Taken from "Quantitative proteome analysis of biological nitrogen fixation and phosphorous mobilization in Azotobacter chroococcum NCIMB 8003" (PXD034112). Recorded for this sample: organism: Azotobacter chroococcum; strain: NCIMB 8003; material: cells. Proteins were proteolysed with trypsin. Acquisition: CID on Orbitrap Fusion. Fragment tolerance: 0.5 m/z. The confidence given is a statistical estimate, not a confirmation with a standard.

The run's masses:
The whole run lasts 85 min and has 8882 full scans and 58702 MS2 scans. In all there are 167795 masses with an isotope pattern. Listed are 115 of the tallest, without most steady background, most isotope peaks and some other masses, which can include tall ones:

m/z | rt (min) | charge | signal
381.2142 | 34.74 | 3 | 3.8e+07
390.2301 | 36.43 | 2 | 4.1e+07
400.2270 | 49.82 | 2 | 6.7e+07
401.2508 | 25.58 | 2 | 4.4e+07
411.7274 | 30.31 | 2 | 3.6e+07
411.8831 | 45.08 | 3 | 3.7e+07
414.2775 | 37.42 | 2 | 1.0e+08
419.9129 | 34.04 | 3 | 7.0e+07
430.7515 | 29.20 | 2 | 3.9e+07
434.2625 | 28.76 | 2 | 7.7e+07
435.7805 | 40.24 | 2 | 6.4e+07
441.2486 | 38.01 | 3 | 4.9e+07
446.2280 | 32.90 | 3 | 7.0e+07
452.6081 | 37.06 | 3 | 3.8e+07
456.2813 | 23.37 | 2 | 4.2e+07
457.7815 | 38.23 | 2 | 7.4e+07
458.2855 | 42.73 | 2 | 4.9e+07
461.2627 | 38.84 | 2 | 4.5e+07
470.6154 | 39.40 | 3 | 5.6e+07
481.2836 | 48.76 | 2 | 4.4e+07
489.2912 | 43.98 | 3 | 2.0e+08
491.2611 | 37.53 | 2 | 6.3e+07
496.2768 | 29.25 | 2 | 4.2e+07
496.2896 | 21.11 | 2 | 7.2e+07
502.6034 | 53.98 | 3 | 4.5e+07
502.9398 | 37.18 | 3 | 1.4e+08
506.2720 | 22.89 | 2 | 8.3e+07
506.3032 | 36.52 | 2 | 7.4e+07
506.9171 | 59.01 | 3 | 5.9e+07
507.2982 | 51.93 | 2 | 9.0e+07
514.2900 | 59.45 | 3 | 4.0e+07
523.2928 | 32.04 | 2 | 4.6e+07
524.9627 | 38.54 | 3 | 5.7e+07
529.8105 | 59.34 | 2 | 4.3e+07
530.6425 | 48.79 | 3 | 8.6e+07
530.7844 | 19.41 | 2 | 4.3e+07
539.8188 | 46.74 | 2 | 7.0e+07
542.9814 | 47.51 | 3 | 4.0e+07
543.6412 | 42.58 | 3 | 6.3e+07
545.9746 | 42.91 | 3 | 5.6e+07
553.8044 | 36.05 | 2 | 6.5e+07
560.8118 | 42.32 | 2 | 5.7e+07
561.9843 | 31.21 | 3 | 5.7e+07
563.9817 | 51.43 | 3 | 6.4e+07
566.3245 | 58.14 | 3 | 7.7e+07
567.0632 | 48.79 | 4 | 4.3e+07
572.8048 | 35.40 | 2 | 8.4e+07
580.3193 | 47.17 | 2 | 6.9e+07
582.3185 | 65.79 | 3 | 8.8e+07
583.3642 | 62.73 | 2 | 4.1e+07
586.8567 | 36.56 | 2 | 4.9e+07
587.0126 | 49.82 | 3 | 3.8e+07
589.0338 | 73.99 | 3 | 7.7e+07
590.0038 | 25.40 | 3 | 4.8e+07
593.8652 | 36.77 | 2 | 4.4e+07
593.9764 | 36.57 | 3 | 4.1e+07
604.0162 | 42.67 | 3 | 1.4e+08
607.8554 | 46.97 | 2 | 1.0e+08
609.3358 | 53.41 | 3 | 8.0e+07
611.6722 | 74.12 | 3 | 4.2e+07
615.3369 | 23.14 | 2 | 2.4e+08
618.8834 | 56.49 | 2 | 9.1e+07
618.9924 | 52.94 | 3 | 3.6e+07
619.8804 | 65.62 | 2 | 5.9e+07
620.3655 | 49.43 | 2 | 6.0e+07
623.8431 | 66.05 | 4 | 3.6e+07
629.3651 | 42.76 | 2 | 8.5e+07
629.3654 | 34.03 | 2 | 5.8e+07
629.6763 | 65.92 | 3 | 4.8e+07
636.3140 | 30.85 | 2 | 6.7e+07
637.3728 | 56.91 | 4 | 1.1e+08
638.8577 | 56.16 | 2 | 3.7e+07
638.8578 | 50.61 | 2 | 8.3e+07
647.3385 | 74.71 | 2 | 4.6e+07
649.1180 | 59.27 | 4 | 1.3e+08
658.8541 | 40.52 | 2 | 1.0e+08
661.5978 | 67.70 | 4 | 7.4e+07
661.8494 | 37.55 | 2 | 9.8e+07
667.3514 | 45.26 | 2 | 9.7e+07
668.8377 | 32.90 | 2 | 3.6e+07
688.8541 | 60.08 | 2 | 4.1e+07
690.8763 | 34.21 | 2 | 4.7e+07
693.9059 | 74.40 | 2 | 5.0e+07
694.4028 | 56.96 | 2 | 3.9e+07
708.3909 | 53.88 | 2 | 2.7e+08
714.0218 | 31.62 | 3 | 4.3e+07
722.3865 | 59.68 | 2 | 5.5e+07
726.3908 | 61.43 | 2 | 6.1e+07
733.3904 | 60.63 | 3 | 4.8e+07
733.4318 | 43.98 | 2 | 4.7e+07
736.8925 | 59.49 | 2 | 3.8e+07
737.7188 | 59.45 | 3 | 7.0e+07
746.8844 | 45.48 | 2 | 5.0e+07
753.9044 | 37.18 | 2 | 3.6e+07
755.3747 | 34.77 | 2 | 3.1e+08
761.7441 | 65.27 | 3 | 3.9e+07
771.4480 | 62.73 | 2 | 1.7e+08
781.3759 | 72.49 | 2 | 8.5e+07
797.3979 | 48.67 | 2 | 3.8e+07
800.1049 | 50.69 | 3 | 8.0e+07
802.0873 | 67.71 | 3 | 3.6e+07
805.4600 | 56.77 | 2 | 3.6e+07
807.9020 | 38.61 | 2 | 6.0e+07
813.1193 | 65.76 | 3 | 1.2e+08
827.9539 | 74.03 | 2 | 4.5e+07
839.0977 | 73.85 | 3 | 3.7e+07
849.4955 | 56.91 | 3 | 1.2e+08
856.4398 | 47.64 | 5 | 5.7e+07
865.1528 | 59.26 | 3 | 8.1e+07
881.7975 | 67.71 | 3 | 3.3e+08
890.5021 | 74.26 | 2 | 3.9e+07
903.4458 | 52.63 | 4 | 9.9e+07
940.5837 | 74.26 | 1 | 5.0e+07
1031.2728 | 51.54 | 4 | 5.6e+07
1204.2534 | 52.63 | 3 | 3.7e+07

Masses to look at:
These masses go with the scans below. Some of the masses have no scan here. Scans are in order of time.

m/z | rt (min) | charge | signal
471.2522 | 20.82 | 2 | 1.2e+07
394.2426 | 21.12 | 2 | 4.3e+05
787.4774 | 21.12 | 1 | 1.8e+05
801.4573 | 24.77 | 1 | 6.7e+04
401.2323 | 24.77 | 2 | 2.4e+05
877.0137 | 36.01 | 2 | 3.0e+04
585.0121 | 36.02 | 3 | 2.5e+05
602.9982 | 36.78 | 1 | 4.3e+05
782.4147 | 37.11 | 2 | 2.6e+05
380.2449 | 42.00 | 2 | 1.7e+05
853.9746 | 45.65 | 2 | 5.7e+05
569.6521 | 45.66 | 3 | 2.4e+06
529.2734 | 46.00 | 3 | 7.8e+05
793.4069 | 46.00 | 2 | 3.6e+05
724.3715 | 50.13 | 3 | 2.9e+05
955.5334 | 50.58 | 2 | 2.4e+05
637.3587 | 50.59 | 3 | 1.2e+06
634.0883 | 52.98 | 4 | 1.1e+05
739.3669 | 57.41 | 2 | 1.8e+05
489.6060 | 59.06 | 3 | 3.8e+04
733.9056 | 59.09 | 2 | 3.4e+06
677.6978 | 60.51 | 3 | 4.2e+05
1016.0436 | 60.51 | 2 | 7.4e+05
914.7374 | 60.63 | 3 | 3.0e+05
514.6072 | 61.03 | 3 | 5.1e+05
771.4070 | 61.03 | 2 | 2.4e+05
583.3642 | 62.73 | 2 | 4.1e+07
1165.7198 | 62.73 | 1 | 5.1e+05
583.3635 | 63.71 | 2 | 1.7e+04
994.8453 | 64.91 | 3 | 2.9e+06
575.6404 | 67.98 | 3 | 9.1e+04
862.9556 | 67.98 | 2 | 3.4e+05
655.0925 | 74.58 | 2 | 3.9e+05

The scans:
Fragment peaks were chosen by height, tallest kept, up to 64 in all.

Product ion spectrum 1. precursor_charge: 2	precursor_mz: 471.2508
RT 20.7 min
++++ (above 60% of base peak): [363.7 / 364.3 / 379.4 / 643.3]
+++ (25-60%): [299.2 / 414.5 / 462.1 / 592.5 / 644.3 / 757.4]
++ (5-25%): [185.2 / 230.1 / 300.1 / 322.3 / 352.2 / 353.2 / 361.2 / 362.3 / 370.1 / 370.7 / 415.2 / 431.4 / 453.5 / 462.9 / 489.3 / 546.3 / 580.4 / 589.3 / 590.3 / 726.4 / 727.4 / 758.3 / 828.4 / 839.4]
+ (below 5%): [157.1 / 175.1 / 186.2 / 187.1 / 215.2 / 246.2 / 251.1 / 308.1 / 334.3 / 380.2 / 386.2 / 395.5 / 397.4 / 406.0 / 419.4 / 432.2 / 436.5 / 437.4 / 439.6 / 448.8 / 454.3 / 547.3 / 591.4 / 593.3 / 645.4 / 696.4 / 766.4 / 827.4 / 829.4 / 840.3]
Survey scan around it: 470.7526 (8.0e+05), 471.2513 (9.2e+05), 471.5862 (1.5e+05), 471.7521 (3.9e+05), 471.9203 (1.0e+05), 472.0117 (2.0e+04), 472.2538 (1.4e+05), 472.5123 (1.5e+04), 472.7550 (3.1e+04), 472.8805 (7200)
Leading candidate: IANPGGGEAR (very high)
Peak annotations: y1 175.1, y2 246.2, y5 489.3, y6 546.3, y7 643.3, y7^2 322.3, y8 757.4, y8^2 379.4, y9 828.4, b2 185.2, b3 299.2, b8 696.4, precursor-H2O^2 462.1, y6 isotope 547.3, y7 isotope 644.3, y8 isotope 758.3, y9 isotope 829.4

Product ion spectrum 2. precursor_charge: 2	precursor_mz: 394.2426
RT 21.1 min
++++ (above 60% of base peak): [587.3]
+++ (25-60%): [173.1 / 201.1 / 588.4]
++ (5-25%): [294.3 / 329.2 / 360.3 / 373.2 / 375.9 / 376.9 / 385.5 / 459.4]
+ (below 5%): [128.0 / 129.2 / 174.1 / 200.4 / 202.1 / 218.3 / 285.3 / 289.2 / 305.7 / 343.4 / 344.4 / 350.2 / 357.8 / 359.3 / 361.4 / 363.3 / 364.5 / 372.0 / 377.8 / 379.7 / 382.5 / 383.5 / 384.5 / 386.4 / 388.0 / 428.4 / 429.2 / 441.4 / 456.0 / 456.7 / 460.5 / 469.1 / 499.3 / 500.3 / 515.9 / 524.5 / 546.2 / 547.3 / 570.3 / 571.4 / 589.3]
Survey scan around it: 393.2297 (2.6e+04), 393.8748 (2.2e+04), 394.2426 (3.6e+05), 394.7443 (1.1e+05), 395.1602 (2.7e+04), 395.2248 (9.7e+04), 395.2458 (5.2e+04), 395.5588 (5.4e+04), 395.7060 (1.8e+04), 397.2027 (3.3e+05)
Leading candidate: TVQVAAAK (very high)
Peak annotations: y3 289.2, y4 360.3, y5 459.4, y6 587.3, y6^2 294.3, b2 201.1, b3 329.2, b4 428.4, y1-H2O 129.2, a2 173.1, precursor-H2O^2 385.5, y4 isotope 361.4, y5 isotope 460.5, y6 isotope 588.4

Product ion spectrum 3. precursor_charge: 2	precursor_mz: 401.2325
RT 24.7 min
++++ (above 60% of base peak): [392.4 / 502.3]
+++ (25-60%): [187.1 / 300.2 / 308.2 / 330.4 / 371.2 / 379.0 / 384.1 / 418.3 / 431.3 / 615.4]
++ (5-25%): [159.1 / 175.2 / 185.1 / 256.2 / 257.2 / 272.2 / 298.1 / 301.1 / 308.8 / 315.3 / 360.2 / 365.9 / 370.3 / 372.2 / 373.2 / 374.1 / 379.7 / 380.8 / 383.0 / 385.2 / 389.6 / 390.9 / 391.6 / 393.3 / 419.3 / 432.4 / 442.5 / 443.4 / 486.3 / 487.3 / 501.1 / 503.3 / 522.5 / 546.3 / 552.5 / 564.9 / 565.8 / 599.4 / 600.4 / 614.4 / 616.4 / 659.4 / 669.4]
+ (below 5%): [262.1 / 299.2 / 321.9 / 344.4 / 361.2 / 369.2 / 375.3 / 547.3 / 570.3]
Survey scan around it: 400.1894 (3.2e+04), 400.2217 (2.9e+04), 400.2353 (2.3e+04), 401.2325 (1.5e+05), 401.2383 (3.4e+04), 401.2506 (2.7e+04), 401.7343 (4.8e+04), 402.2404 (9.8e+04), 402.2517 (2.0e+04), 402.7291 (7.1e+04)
Leading candidate: GELAAKVN (very high)
Peak annotations: y3 360.2, y4 431.3, y5 502.3, y6 615.4, y6^2 308.2, b2 187.1, b3 300.2, b4 371.2, b6 570.3, b7 669.4, a2 159.1, a3 272.2, precursor-H2O^2 392.4, b4 isotope 372.2, y4 isotope 432.4, y5 isotope 503.3, y6 isotope 616.4

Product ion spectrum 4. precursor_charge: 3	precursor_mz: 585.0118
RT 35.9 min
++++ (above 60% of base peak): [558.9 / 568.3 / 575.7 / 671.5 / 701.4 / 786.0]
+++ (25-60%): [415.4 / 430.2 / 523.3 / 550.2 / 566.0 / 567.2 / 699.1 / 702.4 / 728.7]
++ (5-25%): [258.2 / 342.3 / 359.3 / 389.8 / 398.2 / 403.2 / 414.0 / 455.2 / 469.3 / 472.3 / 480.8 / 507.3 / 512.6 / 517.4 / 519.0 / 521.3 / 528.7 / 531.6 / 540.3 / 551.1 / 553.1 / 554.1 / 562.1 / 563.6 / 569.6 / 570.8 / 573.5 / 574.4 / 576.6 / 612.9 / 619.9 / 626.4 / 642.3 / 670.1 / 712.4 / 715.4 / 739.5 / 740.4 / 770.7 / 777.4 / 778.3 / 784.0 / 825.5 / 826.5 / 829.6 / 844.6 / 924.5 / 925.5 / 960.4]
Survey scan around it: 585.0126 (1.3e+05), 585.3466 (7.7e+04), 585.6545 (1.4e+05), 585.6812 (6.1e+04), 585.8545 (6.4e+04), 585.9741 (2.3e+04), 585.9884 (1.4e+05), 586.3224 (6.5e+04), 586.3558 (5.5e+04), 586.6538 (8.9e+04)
Leading candidate: ADAVKQVLVKDGVAPSR (very high)
Peak annotations: y3 359.3, y4 430.2, y7 701.4, y8 829.6, y8^2 415.4, y13^2 699.1, y15^2 784.0, y15^3 523.3, b3 258.2, b7 712.4, b8 825.5, b9 924.5, b12^2 612.9, y7 isotope 702.4, b9 isotope 925.5

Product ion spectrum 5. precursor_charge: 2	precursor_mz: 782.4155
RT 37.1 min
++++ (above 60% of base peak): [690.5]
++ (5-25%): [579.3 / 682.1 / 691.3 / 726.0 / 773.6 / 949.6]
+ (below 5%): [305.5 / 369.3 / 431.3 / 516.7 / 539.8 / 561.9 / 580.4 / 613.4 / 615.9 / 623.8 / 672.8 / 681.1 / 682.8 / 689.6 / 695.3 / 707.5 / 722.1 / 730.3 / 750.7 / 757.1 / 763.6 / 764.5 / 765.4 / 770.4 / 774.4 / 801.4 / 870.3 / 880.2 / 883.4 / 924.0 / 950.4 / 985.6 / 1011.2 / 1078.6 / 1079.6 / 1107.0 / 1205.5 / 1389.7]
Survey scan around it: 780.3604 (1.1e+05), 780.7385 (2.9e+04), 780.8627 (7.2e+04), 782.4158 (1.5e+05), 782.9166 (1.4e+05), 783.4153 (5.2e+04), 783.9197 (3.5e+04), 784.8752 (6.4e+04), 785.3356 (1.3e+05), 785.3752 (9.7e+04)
Leading candidate: LAEEESAALAGYLAR (moderate)
Peak annotations: y5 579.3, y13^2 690.5, y14^2 726.0, b7 730.3, b12 1205.5, b14 1389.7, precursor-H2O^2 773.6, y5 isotope 580.4

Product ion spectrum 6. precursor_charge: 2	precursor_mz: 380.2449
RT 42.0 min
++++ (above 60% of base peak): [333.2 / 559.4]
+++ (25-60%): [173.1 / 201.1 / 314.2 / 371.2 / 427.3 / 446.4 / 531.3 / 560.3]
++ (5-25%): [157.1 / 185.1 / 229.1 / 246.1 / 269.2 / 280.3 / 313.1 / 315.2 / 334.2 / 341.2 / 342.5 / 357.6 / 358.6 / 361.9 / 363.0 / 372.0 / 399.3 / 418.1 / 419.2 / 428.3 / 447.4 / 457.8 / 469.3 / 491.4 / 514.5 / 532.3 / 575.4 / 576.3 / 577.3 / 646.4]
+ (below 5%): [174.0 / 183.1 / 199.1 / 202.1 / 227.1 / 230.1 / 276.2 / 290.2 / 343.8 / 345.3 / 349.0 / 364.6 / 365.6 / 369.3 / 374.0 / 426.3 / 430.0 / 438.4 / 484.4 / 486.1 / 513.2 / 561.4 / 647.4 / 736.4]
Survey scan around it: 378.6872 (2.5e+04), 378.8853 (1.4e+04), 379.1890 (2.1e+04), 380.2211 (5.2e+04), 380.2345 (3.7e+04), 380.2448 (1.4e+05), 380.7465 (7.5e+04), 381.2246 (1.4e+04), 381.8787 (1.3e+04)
Leading candidate: SLLLGTR (low)
Peak annotations: y2 276.2, y3 333.2, y4 446.4, y5 559.4, b2 201.1, b3 314.2, b4 427.3, b5 484.4, y1-H2O 157.1, b2-H2O 183.1, a2 173.1, a4 399.3, precursor-H2O^2 371.2, b4 isotope 428.3, y4 isotope 447.4, y5 isotope 560.3

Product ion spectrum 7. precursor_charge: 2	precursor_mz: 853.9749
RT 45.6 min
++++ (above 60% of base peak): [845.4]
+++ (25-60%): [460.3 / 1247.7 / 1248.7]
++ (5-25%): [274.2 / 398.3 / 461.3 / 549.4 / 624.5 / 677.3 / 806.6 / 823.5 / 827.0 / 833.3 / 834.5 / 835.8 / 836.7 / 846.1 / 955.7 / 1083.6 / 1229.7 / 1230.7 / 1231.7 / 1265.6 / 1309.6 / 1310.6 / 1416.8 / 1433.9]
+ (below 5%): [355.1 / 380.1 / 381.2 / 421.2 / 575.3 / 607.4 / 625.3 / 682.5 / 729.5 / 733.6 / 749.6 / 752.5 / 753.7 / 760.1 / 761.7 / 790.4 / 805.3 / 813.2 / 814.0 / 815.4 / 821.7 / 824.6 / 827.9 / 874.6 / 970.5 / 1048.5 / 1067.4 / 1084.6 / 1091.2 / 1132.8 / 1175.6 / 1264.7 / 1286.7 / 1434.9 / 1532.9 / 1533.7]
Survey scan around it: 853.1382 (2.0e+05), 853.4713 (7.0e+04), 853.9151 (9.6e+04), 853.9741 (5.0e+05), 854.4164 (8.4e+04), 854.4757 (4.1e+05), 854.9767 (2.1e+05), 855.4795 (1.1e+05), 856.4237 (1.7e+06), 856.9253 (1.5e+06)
Leading candidate: QLRPEQVPALDGEVR (very high)
Peak annotations: y2 274.2, y4 460.3, y5 575.3, y9 955.7, y10 1083.6, y12 1309.6, y13^2 733.6, b3 398.3, b6 752.5, b10 1132.8, b11 1247.7, b13 1433.9, b14 1532.9, b3-NH3 381.2, b5-NH3 607.4, b7-H2O 833.3, b11-H2O 1229.7, b11-NH3 1230.7, b12-H2O 1286.7, b13-NH3 1416.8, a7 823.5, precursor-H2O^2 845.4, y4 isotope 461.3, y10 isotope 1084.6, b11-NH3 isotope 1231.7, b11 isotope 1248.7, y12 isotope 1310.6, b13 isotope 1434.9, b14 isotope 1533.7

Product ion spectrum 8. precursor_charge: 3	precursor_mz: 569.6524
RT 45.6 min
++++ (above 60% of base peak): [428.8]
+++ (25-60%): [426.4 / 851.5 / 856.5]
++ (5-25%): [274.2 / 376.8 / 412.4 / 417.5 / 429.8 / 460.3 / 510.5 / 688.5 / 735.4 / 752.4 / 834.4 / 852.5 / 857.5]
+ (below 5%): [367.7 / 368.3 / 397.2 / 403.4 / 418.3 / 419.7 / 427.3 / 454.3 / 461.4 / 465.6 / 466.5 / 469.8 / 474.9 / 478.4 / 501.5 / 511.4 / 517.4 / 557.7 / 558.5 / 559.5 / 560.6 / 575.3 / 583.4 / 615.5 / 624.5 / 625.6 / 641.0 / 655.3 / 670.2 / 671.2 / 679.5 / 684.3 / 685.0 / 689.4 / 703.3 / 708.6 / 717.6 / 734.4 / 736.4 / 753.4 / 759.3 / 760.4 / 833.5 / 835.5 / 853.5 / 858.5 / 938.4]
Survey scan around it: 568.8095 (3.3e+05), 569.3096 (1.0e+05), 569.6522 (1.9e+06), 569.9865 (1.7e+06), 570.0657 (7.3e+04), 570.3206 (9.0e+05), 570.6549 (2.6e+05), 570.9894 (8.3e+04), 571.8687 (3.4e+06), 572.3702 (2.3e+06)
Same neutral mass as scan 7, in a different charge state and at about the same time. The peaks in common include scan 7's b6, y2, y4 and y5.
Leading candidate: QLRPEQVPALDGEVR (very high)
Peak annotations: y2 274.2, y4 460.3, y5 575.3, y6 688.5, y7 759.3, y8 856.5, y8^2 428.8, b6 752.4, b6^2 376.8, b7 851.5, b7^2 426.4, b8^2 474.9, b6-NH3 735.4, b7-H2O 833.5, b7-NH3 834.4, b7-H2O^2 417.5, y4 isotope 461.4, y6 isotope 689.4, b6-NH3 isotope 736.4, b6 isotope 753.4, y7 isotope 760.4, b7-NH3 isotope 835.5, b7 isotope 852.5, y8 isotope 857.5

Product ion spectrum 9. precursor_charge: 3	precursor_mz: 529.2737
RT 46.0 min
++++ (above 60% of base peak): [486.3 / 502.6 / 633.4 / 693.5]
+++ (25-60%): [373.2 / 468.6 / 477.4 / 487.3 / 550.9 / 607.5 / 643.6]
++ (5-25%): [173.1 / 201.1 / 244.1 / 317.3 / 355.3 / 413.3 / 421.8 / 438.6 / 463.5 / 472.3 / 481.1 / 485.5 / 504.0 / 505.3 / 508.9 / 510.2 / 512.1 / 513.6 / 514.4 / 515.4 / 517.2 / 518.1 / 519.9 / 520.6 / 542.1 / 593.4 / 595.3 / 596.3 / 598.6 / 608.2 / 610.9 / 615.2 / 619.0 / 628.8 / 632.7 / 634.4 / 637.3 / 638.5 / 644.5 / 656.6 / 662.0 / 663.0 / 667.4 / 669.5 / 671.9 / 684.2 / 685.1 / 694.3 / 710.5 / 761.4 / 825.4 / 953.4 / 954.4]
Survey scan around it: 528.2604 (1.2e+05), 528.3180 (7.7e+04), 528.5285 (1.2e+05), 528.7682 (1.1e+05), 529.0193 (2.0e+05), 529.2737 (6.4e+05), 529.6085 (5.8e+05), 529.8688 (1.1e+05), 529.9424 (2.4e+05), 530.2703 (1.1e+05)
Leading candidate: SIGHSIDDQFIEPK (very high)
Peak annotations: y2 244.1, y3 373.2, y4 486.3, y5 633.4, y5^2 317.3, y6 761.4, y7^2 438.6, y12^2 693.5, b2 201.1, b6 595.3, b7 710.5, b8 825.4, b8^2 413.3, b9 953.4, b9^2 477.4, b10^2 550.9, b11^2 607.5, b12^2 671.9, b12-H2O^2 663.0, a2 173.1, y4 isotope 487.3, y5 isotope 634.4, b9 isotope 954.4

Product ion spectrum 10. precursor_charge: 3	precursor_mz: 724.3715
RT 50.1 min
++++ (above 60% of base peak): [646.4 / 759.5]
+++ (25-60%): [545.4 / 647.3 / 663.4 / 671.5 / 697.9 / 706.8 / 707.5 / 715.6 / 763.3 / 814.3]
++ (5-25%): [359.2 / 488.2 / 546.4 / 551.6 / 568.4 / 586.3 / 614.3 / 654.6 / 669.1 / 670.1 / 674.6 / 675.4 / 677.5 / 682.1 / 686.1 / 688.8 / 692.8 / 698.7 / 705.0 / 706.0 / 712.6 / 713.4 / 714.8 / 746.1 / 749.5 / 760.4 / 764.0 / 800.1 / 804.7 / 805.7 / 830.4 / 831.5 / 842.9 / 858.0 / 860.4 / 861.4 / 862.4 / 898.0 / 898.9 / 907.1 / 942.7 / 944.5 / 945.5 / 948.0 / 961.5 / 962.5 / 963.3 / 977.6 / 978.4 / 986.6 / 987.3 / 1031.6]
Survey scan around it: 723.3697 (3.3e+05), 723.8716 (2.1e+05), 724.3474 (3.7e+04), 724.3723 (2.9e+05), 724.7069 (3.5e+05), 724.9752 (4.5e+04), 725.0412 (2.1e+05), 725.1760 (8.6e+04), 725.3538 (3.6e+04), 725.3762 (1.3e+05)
Leading candidate: AQSGEKTGFAYSNAITGEALR (very high)
Peak annotations: y3 359.2, y4 488.2, y5 545.4, y6 646.4, y7 759.5, y8 830.4, y9 944.5, y10 1031.6, y19^2 986.6, b12^2 614.3, b13^2 671.5, b16^2 814.3, b18^2 907.1, b19^2 942.7, b14-H2O^2 or y13-H2O^2 697.9, b14^2 or y13^2 706.8, b10 or y19-H2O^2 977.6, y5 isotope 546.4, y6 isotope 647.3, y7 isotope 760.4, y8 isotope 831.5, y9 isotope 945.5

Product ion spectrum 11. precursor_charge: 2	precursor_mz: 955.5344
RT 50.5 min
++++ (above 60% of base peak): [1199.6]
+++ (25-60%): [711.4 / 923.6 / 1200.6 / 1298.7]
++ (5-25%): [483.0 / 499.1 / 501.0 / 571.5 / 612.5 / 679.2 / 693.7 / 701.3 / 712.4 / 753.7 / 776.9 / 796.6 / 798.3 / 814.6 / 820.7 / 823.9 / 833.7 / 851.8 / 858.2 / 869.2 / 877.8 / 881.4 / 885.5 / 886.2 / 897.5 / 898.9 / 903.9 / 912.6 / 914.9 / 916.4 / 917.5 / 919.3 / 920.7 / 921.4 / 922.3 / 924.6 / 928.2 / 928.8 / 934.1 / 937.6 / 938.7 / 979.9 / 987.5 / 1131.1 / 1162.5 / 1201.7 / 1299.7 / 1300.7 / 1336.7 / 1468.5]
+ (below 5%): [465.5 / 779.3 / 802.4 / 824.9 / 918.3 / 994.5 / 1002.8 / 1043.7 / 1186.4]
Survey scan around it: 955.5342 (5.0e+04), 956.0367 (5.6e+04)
Leading candidate: LKEAGIVPDAGSANAVLER (high)
Peak annotations: y6 701.3, y9 916.4, y10 987.5, y12 1199.6, y13 1298.7, y15 1468.5, y18^2 898.9, b6 612.5, b7 711.4, b9 923.6, b10 994.5, b7 isotope 712.4, b9 isotope 924.6, y12 isotope 1200.6, y13 isotope 1299.7

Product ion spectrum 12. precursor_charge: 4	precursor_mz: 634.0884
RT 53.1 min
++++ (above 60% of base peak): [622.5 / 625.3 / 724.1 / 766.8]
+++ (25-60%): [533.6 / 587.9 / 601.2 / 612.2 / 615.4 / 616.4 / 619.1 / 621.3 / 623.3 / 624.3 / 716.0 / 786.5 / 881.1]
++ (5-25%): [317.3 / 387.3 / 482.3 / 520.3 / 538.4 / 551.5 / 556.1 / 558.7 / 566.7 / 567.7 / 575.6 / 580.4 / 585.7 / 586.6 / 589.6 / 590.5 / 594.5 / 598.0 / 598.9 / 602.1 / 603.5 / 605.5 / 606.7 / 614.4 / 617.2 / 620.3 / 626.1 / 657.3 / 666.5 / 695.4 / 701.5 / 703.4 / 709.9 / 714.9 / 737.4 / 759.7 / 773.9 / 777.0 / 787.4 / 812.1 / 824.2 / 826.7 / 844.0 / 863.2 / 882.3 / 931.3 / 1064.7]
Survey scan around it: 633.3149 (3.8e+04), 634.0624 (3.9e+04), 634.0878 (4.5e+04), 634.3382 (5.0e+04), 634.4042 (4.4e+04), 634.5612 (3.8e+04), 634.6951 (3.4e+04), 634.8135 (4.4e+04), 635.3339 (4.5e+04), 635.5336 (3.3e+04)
Leading candidate: QHVPVLVNEDMVGHKLGEFAGTR (very high)
Peak annotations: y5 551.5, y7 737.4, y14^2 759.7, y15^2 824.2, y16^2 881.1, y16^3 587.9, y20^3 724.1, b13^2 709.9, b7^2 or y4-NH3 387.3

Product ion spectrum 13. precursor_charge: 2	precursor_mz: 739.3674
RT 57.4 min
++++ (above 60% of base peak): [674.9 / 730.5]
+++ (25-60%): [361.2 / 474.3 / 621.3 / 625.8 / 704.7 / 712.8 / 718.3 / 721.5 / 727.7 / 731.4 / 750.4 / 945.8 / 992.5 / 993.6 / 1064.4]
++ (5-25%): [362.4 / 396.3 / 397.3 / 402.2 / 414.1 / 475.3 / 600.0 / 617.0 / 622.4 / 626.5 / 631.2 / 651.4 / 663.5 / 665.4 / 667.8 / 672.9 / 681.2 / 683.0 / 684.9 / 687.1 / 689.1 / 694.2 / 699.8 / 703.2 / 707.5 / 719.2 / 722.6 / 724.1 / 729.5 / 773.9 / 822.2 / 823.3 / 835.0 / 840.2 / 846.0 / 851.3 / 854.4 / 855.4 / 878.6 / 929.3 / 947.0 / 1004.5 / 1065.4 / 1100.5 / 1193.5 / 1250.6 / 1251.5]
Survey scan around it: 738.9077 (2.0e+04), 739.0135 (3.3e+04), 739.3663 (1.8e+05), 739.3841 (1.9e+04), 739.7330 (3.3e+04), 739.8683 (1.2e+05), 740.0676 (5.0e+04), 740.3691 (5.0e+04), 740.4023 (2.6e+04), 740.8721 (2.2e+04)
Leading candidate: INGEGEQEFIWR (very high)
Peak annotations: y2 361.2, y3 474.3, y4 621.3, y5 750.4, y6 878.6, y8 1064.4, y9 1193.5, y10 1250.6, y10^2 625.8, y11^2 683.0, b4 414.1, b9 1004.5, b4-H2O 396.3, b10-NH3 1100.5, precursor-H2O^2 730.5, y2 isotope 362.4, y4 isotope 622.4, y8 isotope 1065.4, y10 isotope 1251.5

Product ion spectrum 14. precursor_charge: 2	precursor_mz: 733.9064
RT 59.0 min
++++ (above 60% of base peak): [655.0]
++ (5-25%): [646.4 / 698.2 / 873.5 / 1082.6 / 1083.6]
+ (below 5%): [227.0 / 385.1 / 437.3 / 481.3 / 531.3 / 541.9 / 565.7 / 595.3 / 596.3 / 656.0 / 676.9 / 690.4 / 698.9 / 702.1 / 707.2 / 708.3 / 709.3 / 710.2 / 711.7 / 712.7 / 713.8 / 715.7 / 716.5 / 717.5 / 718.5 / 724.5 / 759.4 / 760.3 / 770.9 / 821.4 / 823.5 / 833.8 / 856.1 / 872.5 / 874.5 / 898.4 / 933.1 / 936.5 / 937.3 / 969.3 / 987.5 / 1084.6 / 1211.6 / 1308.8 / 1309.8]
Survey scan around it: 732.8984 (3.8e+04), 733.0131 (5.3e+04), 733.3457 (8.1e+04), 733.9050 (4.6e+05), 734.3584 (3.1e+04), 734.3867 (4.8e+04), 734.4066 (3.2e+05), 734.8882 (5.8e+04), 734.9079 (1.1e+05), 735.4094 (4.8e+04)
Leading candidate: SAPEPILLDQVER (very high)
Peak annotations: y4 531.3, y5 646.4, y6 759.4, y7 872.5, y9 1082.6, y9^2 541.9, y11^2 655.0, b4 385.1, y6 isotope 760.3, y9 isotope 1083.6

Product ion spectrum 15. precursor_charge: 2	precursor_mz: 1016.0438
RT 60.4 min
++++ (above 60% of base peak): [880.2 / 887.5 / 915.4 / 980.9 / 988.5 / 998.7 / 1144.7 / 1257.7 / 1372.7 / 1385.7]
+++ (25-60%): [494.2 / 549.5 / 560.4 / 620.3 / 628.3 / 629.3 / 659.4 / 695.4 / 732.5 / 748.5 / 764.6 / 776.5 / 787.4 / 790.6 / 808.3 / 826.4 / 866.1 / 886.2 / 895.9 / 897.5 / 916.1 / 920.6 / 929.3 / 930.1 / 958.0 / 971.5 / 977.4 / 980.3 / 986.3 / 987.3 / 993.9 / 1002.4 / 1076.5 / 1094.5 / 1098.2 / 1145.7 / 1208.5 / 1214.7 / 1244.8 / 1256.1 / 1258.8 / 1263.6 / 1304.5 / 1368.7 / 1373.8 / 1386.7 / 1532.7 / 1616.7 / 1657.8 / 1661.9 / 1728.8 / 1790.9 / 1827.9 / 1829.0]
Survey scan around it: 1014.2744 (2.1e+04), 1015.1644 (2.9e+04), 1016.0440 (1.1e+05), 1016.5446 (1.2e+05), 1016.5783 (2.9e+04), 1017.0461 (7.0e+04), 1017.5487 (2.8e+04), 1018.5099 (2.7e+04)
Leading candidate: LQQEFQLTQQQVADAVGK (very high)
Peak annotations: y6 560.4, y7 659.4, y8 787.4, y9 915.4, y11 1144.7, y12 1257.7, y13 1385.7, y14 1532.7, y15 1661.9, y16^2 895.9, b7 887.5, b8 988.5, b10 1244.8, b11 1372.7, b14 1657.8, b15 1728.8, b16 1827.9, b5-H2O 628.3, b8-NH3 971.5, y11 isotope 1145.7, y12 isotope 1258.8, b11 isotope 1373.8, y13 isotope 1386.7, b16 isotope 1829.0

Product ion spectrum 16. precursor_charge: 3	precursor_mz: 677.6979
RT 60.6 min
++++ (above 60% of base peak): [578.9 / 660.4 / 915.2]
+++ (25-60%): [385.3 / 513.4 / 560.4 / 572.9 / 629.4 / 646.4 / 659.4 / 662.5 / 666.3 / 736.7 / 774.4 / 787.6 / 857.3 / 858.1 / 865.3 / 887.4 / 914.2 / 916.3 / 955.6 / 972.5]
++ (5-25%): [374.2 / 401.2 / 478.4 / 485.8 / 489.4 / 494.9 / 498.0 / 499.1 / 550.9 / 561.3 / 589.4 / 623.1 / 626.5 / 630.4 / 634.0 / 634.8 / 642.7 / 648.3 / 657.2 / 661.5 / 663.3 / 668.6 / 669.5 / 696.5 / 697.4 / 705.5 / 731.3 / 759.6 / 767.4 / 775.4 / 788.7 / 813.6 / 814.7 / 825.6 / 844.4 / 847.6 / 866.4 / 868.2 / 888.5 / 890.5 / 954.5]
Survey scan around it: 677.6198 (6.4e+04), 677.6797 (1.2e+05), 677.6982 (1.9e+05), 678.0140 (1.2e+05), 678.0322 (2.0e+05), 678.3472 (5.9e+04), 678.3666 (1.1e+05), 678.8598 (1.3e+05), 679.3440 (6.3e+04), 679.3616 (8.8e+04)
Same neutral mass as scan 15, in a different charge state and at about the same time. The peaks in common include scan 15's b7, y6, y7 and y8.
Leading candidate: LQQEFQLTQQQVADAVGK (very high)
Peak annotations: y4 374.2, y5 489.4, y6 560.4, y7 659.4, y8 787.6, y11^2 572.9, y12^2 629.4, b5 646.4, b6 774.4, b7 887.4, b10^2 623.1, b12^2 736.7, b15^2 865.3, y6 isotope 561.3, b6 isotope 775.4, y8 isotope 788.7, b7 isotope 888.5

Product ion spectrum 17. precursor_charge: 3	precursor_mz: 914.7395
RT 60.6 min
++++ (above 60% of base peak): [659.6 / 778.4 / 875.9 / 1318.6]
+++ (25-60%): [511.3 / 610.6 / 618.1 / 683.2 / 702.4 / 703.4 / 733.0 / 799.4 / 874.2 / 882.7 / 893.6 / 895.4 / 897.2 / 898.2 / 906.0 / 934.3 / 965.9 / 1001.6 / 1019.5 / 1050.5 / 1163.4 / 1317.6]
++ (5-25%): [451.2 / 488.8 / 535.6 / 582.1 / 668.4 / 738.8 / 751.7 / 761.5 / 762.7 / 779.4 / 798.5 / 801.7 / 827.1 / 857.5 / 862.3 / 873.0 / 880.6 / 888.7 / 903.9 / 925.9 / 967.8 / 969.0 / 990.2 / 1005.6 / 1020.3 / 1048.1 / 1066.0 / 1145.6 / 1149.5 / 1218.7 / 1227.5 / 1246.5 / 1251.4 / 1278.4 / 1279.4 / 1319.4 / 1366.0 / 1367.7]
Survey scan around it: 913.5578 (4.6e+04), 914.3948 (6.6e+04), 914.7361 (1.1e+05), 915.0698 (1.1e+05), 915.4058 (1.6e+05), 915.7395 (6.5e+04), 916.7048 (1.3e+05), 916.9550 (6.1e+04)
Leading candidate: EPAPEPVAEVC[Carbamidomethyl]ADVDNDGVC[Carbamidomethyl]DNVDR (high)
Peak annotations: y5 618.1, y6 778.4, y8 934.3, y10 1163.4, y11 1278.4, y15^2 862.3, b10 1019.5, b13^2 683.2, b14^2 733.0, b23^2 1227.5, y6 isotope 779.4, b10 isotope 1020.3

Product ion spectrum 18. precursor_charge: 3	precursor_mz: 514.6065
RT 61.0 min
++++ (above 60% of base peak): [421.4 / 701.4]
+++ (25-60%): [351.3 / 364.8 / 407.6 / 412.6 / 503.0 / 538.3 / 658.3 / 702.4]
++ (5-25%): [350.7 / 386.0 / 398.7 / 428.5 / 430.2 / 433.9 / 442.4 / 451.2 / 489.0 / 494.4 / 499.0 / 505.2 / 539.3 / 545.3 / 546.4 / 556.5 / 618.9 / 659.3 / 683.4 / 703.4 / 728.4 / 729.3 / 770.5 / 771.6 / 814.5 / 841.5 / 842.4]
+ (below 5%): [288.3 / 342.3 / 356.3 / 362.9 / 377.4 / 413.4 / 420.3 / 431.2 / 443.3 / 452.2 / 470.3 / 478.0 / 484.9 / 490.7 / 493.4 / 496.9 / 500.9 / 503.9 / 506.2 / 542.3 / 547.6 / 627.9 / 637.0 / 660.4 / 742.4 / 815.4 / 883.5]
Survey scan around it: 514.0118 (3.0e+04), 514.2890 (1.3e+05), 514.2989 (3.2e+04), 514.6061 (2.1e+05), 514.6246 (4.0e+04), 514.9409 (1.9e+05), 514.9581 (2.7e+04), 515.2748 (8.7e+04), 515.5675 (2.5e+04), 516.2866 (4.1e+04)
Leading candidate: VRGNDWLYSYLR (very high)
Peak annotations: y2 288.3, y3 451.2, y4 538.3, y5 701.4, y5^2 351.3, y6 814.5, y6^2 407.6, y7^2 500.9, b5 542.3, b6 728.4, b6^2 364.8, b7 841.5, b7^2 421.4, b8^2 503.0, b9^2 546.4, b10^2 627.9, y5-H2O 683.4, b10-H2O^2 618.9, y3 isotope 452.2, y4 isotope 539.3, y5 isotope 702.4, b6 isotope 729.3, y6 isotope 815.4, b7 isotope 842.4

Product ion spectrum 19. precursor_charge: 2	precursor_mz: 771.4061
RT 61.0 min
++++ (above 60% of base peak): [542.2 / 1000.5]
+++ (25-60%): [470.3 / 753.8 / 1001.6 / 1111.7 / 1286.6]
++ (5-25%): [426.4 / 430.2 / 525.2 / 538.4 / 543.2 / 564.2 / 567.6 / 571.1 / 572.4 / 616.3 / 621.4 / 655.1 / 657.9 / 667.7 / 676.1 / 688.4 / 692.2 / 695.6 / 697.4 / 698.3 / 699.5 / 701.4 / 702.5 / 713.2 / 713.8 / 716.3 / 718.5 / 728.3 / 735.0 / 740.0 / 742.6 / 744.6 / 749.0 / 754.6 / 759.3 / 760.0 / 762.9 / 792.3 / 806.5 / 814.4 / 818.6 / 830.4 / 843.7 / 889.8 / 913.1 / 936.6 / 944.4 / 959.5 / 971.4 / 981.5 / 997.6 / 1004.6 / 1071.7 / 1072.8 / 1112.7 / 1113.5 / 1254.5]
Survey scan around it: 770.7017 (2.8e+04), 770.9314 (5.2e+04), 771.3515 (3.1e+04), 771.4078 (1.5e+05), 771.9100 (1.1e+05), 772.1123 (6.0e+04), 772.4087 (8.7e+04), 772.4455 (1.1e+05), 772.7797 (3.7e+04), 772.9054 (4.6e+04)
The same neutral mass as scan 18, in a different charge state and at about the same time. Recurring here: scan 18's b5, b6, y4, y5 and y6.
Leading candidate: VRGNDWLYSYLR (very high)
Peak annotations: y4 538.4, y5 701.4, y6 814.4, y7 1000.5, y10 1286.6, b5 542.2, b6 728.3, b8 1004.6, b10 1254.5, b5-NH3 525.2, b5 isotope 543.2, y7 isotope 1001.6

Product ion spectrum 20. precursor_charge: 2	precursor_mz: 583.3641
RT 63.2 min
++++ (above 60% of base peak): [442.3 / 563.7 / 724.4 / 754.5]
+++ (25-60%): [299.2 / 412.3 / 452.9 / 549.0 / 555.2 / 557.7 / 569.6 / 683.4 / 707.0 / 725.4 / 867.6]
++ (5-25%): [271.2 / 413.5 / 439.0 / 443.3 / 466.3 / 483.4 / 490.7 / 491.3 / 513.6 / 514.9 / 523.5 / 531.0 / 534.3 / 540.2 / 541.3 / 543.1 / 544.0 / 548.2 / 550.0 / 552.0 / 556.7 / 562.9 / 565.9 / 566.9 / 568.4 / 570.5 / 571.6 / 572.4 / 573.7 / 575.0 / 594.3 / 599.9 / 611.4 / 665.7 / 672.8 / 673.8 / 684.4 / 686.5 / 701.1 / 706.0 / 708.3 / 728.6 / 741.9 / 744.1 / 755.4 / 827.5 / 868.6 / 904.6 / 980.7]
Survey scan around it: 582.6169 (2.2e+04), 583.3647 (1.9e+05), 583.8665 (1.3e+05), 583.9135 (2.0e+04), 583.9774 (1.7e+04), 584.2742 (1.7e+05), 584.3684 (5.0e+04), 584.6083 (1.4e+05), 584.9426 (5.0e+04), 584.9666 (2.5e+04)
Leading candidate: NALLAQIPLGR (very high)
Peak annotations: y4 442.3, y6 683.4, y7 754.5, y8 867.6, y9 980.7, b3 299.2, b4 412.3, b5 483.4, b6 611.4, b7 724.4, b5-NH3 466.3, b6-NH3 594.3, a3 271.2, y4 isotope 443.3, y6 isotope 684.4, b7 isotope 725.4, y7 isotope 755.4, y8 isotope 868.6

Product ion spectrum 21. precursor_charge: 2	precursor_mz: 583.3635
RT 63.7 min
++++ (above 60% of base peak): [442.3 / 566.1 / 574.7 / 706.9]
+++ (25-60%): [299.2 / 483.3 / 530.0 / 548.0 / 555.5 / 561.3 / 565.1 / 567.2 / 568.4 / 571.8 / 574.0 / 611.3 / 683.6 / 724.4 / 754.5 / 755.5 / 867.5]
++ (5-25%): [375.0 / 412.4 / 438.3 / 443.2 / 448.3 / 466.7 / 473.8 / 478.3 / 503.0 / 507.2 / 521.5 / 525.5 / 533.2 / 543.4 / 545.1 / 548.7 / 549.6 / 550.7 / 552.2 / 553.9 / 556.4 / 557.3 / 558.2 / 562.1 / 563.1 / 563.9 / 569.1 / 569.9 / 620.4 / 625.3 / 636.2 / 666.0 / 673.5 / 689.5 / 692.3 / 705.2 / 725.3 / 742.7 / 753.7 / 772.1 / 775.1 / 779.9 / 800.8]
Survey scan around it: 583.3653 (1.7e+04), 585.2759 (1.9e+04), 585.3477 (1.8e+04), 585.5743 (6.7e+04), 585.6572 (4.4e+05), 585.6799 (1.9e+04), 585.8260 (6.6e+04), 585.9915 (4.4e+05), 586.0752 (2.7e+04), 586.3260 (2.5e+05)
Same precursor as scan 20. Shared peaks include that scan's b4, b5, b6, b7, y4, y6, y7 and y8.
Leading candidate: NALLAQIPLGR (very high)
Peak annotations: y4 442.3, y5 555.5, y6 683.6, y7 754.5, y8 867.5, b3 299.2, b4 412.4, b5 483.3, b6 611.3, b7 724.4, precursor-H2O^2 574.7, y4 isotope 443.2, y5 isotope 556.4, b7 isotope 725.3, y7 isotope 755.5

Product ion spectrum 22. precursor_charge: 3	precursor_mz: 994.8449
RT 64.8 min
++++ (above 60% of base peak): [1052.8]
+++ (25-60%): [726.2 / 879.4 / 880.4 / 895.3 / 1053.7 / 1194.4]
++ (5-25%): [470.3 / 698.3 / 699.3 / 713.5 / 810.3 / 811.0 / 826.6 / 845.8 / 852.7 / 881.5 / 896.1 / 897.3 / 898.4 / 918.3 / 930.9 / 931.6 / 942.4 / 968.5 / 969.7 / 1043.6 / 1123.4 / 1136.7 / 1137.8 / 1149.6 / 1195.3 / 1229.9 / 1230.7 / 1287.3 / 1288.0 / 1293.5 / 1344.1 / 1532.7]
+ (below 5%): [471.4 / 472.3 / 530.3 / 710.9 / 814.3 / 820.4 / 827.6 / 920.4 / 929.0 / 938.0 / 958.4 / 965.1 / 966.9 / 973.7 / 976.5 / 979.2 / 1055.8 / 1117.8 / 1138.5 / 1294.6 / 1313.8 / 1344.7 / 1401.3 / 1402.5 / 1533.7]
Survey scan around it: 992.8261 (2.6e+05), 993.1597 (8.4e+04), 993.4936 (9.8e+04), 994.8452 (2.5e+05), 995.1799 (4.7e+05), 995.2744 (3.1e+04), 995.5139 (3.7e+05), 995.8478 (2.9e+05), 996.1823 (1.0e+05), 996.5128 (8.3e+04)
Leading candidate: SIRDQLLAAPASARPAAVADEPADADLDY (very high)
Peak annotations: y8 879.4, y10 1123.4, y11 1194.4, y12 1293.5, y15 1532.7, y26^2 1313.8, b6 713.5, b7 826.6, b9 968.5, b14^2 726.2, b16^2 810.3, b18^2 895.3, b19^2 930.9, b21^2 1052.8, b25^2 1229.9, b26^2 1287.3, b27^2 1344.1, b28^2 1401.3, y21^2 or b21-H2O^2 1043.6, b11 or b23^2 1136.7, b7 isotope 827.6, b9 isotope 969.7, y11 isotope 1195.3, y15 isotope 1533.7

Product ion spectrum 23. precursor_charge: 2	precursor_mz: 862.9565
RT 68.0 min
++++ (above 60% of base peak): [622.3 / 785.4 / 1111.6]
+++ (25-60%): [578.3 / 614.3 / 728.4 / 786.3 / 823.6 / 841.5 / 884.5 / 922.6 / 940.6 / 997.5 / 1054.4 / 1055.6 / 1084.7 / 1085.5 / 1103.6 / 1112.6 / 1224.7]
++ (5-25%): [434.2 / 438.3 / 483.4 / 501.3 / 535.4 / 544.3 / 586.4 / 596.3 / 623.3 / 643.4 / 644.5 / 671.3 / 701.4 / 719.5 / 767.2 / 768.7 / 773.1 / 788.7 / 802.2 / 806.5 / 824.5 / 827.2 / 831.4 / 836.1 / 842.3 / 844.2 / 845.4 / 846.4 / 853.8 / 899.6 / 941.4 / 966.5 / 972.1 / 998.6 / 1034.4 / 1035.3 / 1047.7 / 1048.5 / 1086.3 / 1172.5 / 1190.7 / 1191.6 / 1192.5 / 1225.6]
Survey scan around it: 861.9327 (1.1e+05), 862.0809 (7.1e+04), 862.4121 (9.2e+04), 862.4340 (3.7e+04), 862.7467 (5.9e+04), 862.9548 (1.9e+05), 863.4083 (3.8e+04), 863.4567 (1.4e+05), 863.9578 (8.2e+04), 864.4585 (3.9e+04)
Leading candidate: ASSLAALGGLVYSTDSGR (very high)
Peak annotations: y4 434.2, y5 535.4, y6 622.3, y7 785.4, y8 884.5, y9 997.5, y10 1054.4, y11 1111.6, y12 1224.7, b6 501.3, b7 614.3, b8 671.3, b9 728.4, b10 841.5, b11 940.6, b12 1103.6, b13 1190.7, b6-H2O 483.4, b11-H2O 922.6, a7 586.4, a8 643.4, y6 isotope 623.3, y7 isotope 786.3, b11 isotope 941.4, y9 isotope 998.6, y10 isotope 1055.6, y11 isotope 1112.6, y12 isotope 1225.6

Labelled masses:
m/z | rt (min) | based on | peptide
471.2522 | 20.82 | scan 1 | IANPGGGEAR
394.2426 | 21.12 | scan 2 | TVQVAAAK
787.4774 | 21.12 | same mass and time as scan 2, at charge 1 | TVQVAAAK
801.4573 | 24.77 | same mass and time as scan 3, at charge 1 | GELAAKVN
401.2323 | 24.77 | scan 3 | GELAAKVN
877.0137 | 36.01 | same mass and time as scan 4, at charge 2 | ADAVKQVLVKDGVAPSR
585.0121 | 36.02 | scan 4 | ADAVKQVLVKDGVAPSR
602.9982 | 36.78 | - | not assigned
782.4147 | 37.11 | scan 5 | LAEEESAALAGYLAR (uncertain)
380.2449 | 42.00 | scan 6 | SLLLGTR (uncertain)
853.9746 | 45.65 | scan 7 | QLRPEQVPALDGEVR
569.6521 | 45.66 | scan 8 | QLRPEQVPALDGEVR
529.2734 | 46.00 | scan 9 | SIGHSIDDQFIEPK
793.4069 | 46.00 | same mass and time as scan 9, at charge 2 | SIGHSIDDQFIEPK
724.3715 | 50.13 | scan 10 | AQSGEKTGFAYSNAITGEALR
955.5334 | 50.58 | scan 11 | LKEAGIVPDAGSANAVLER
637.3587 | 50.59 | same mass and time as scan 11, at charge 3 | LKEAGIVPDAGSANAVLER
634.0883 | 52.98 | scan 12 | QHVPVLVNEDMVGHKLGEFAGTR
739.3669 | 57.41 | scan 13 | INGEGEQEFIWR
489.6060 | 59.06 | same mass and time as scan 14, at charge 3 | SAPEPILLDQVER
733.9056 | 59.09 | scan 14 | SAPEPILLDQVER
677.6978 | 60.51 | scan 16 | LQQEFQLTQQQVADAVGK
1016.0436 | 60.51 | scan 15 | LQQEFQLTQQQVADAVGK
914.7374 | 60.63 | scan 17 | EPAPEPVAEVC[Carbamidomethyl]ADVDNDGVC[Carbamidomethyl]DNVDR
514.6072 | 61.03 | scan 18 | VRGNDWLYSYLR
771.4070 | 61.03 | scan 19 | VRGNDWLYSYLR
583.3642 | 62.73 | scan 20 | NALLAQIPLGR
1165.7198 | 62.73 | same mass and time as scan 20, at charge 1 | NALLAQIPLGR
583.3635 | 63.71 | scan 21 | NALLAQIPLGR
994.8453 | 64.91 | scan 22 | SIRDQLLAAPASARPAAVADEPADADLDY
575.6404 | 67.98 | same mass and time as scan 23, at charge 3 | ASSLAALGGLVYSTDSGR
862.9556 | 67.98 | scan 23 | ASSLAALGGLVYSTDSGR
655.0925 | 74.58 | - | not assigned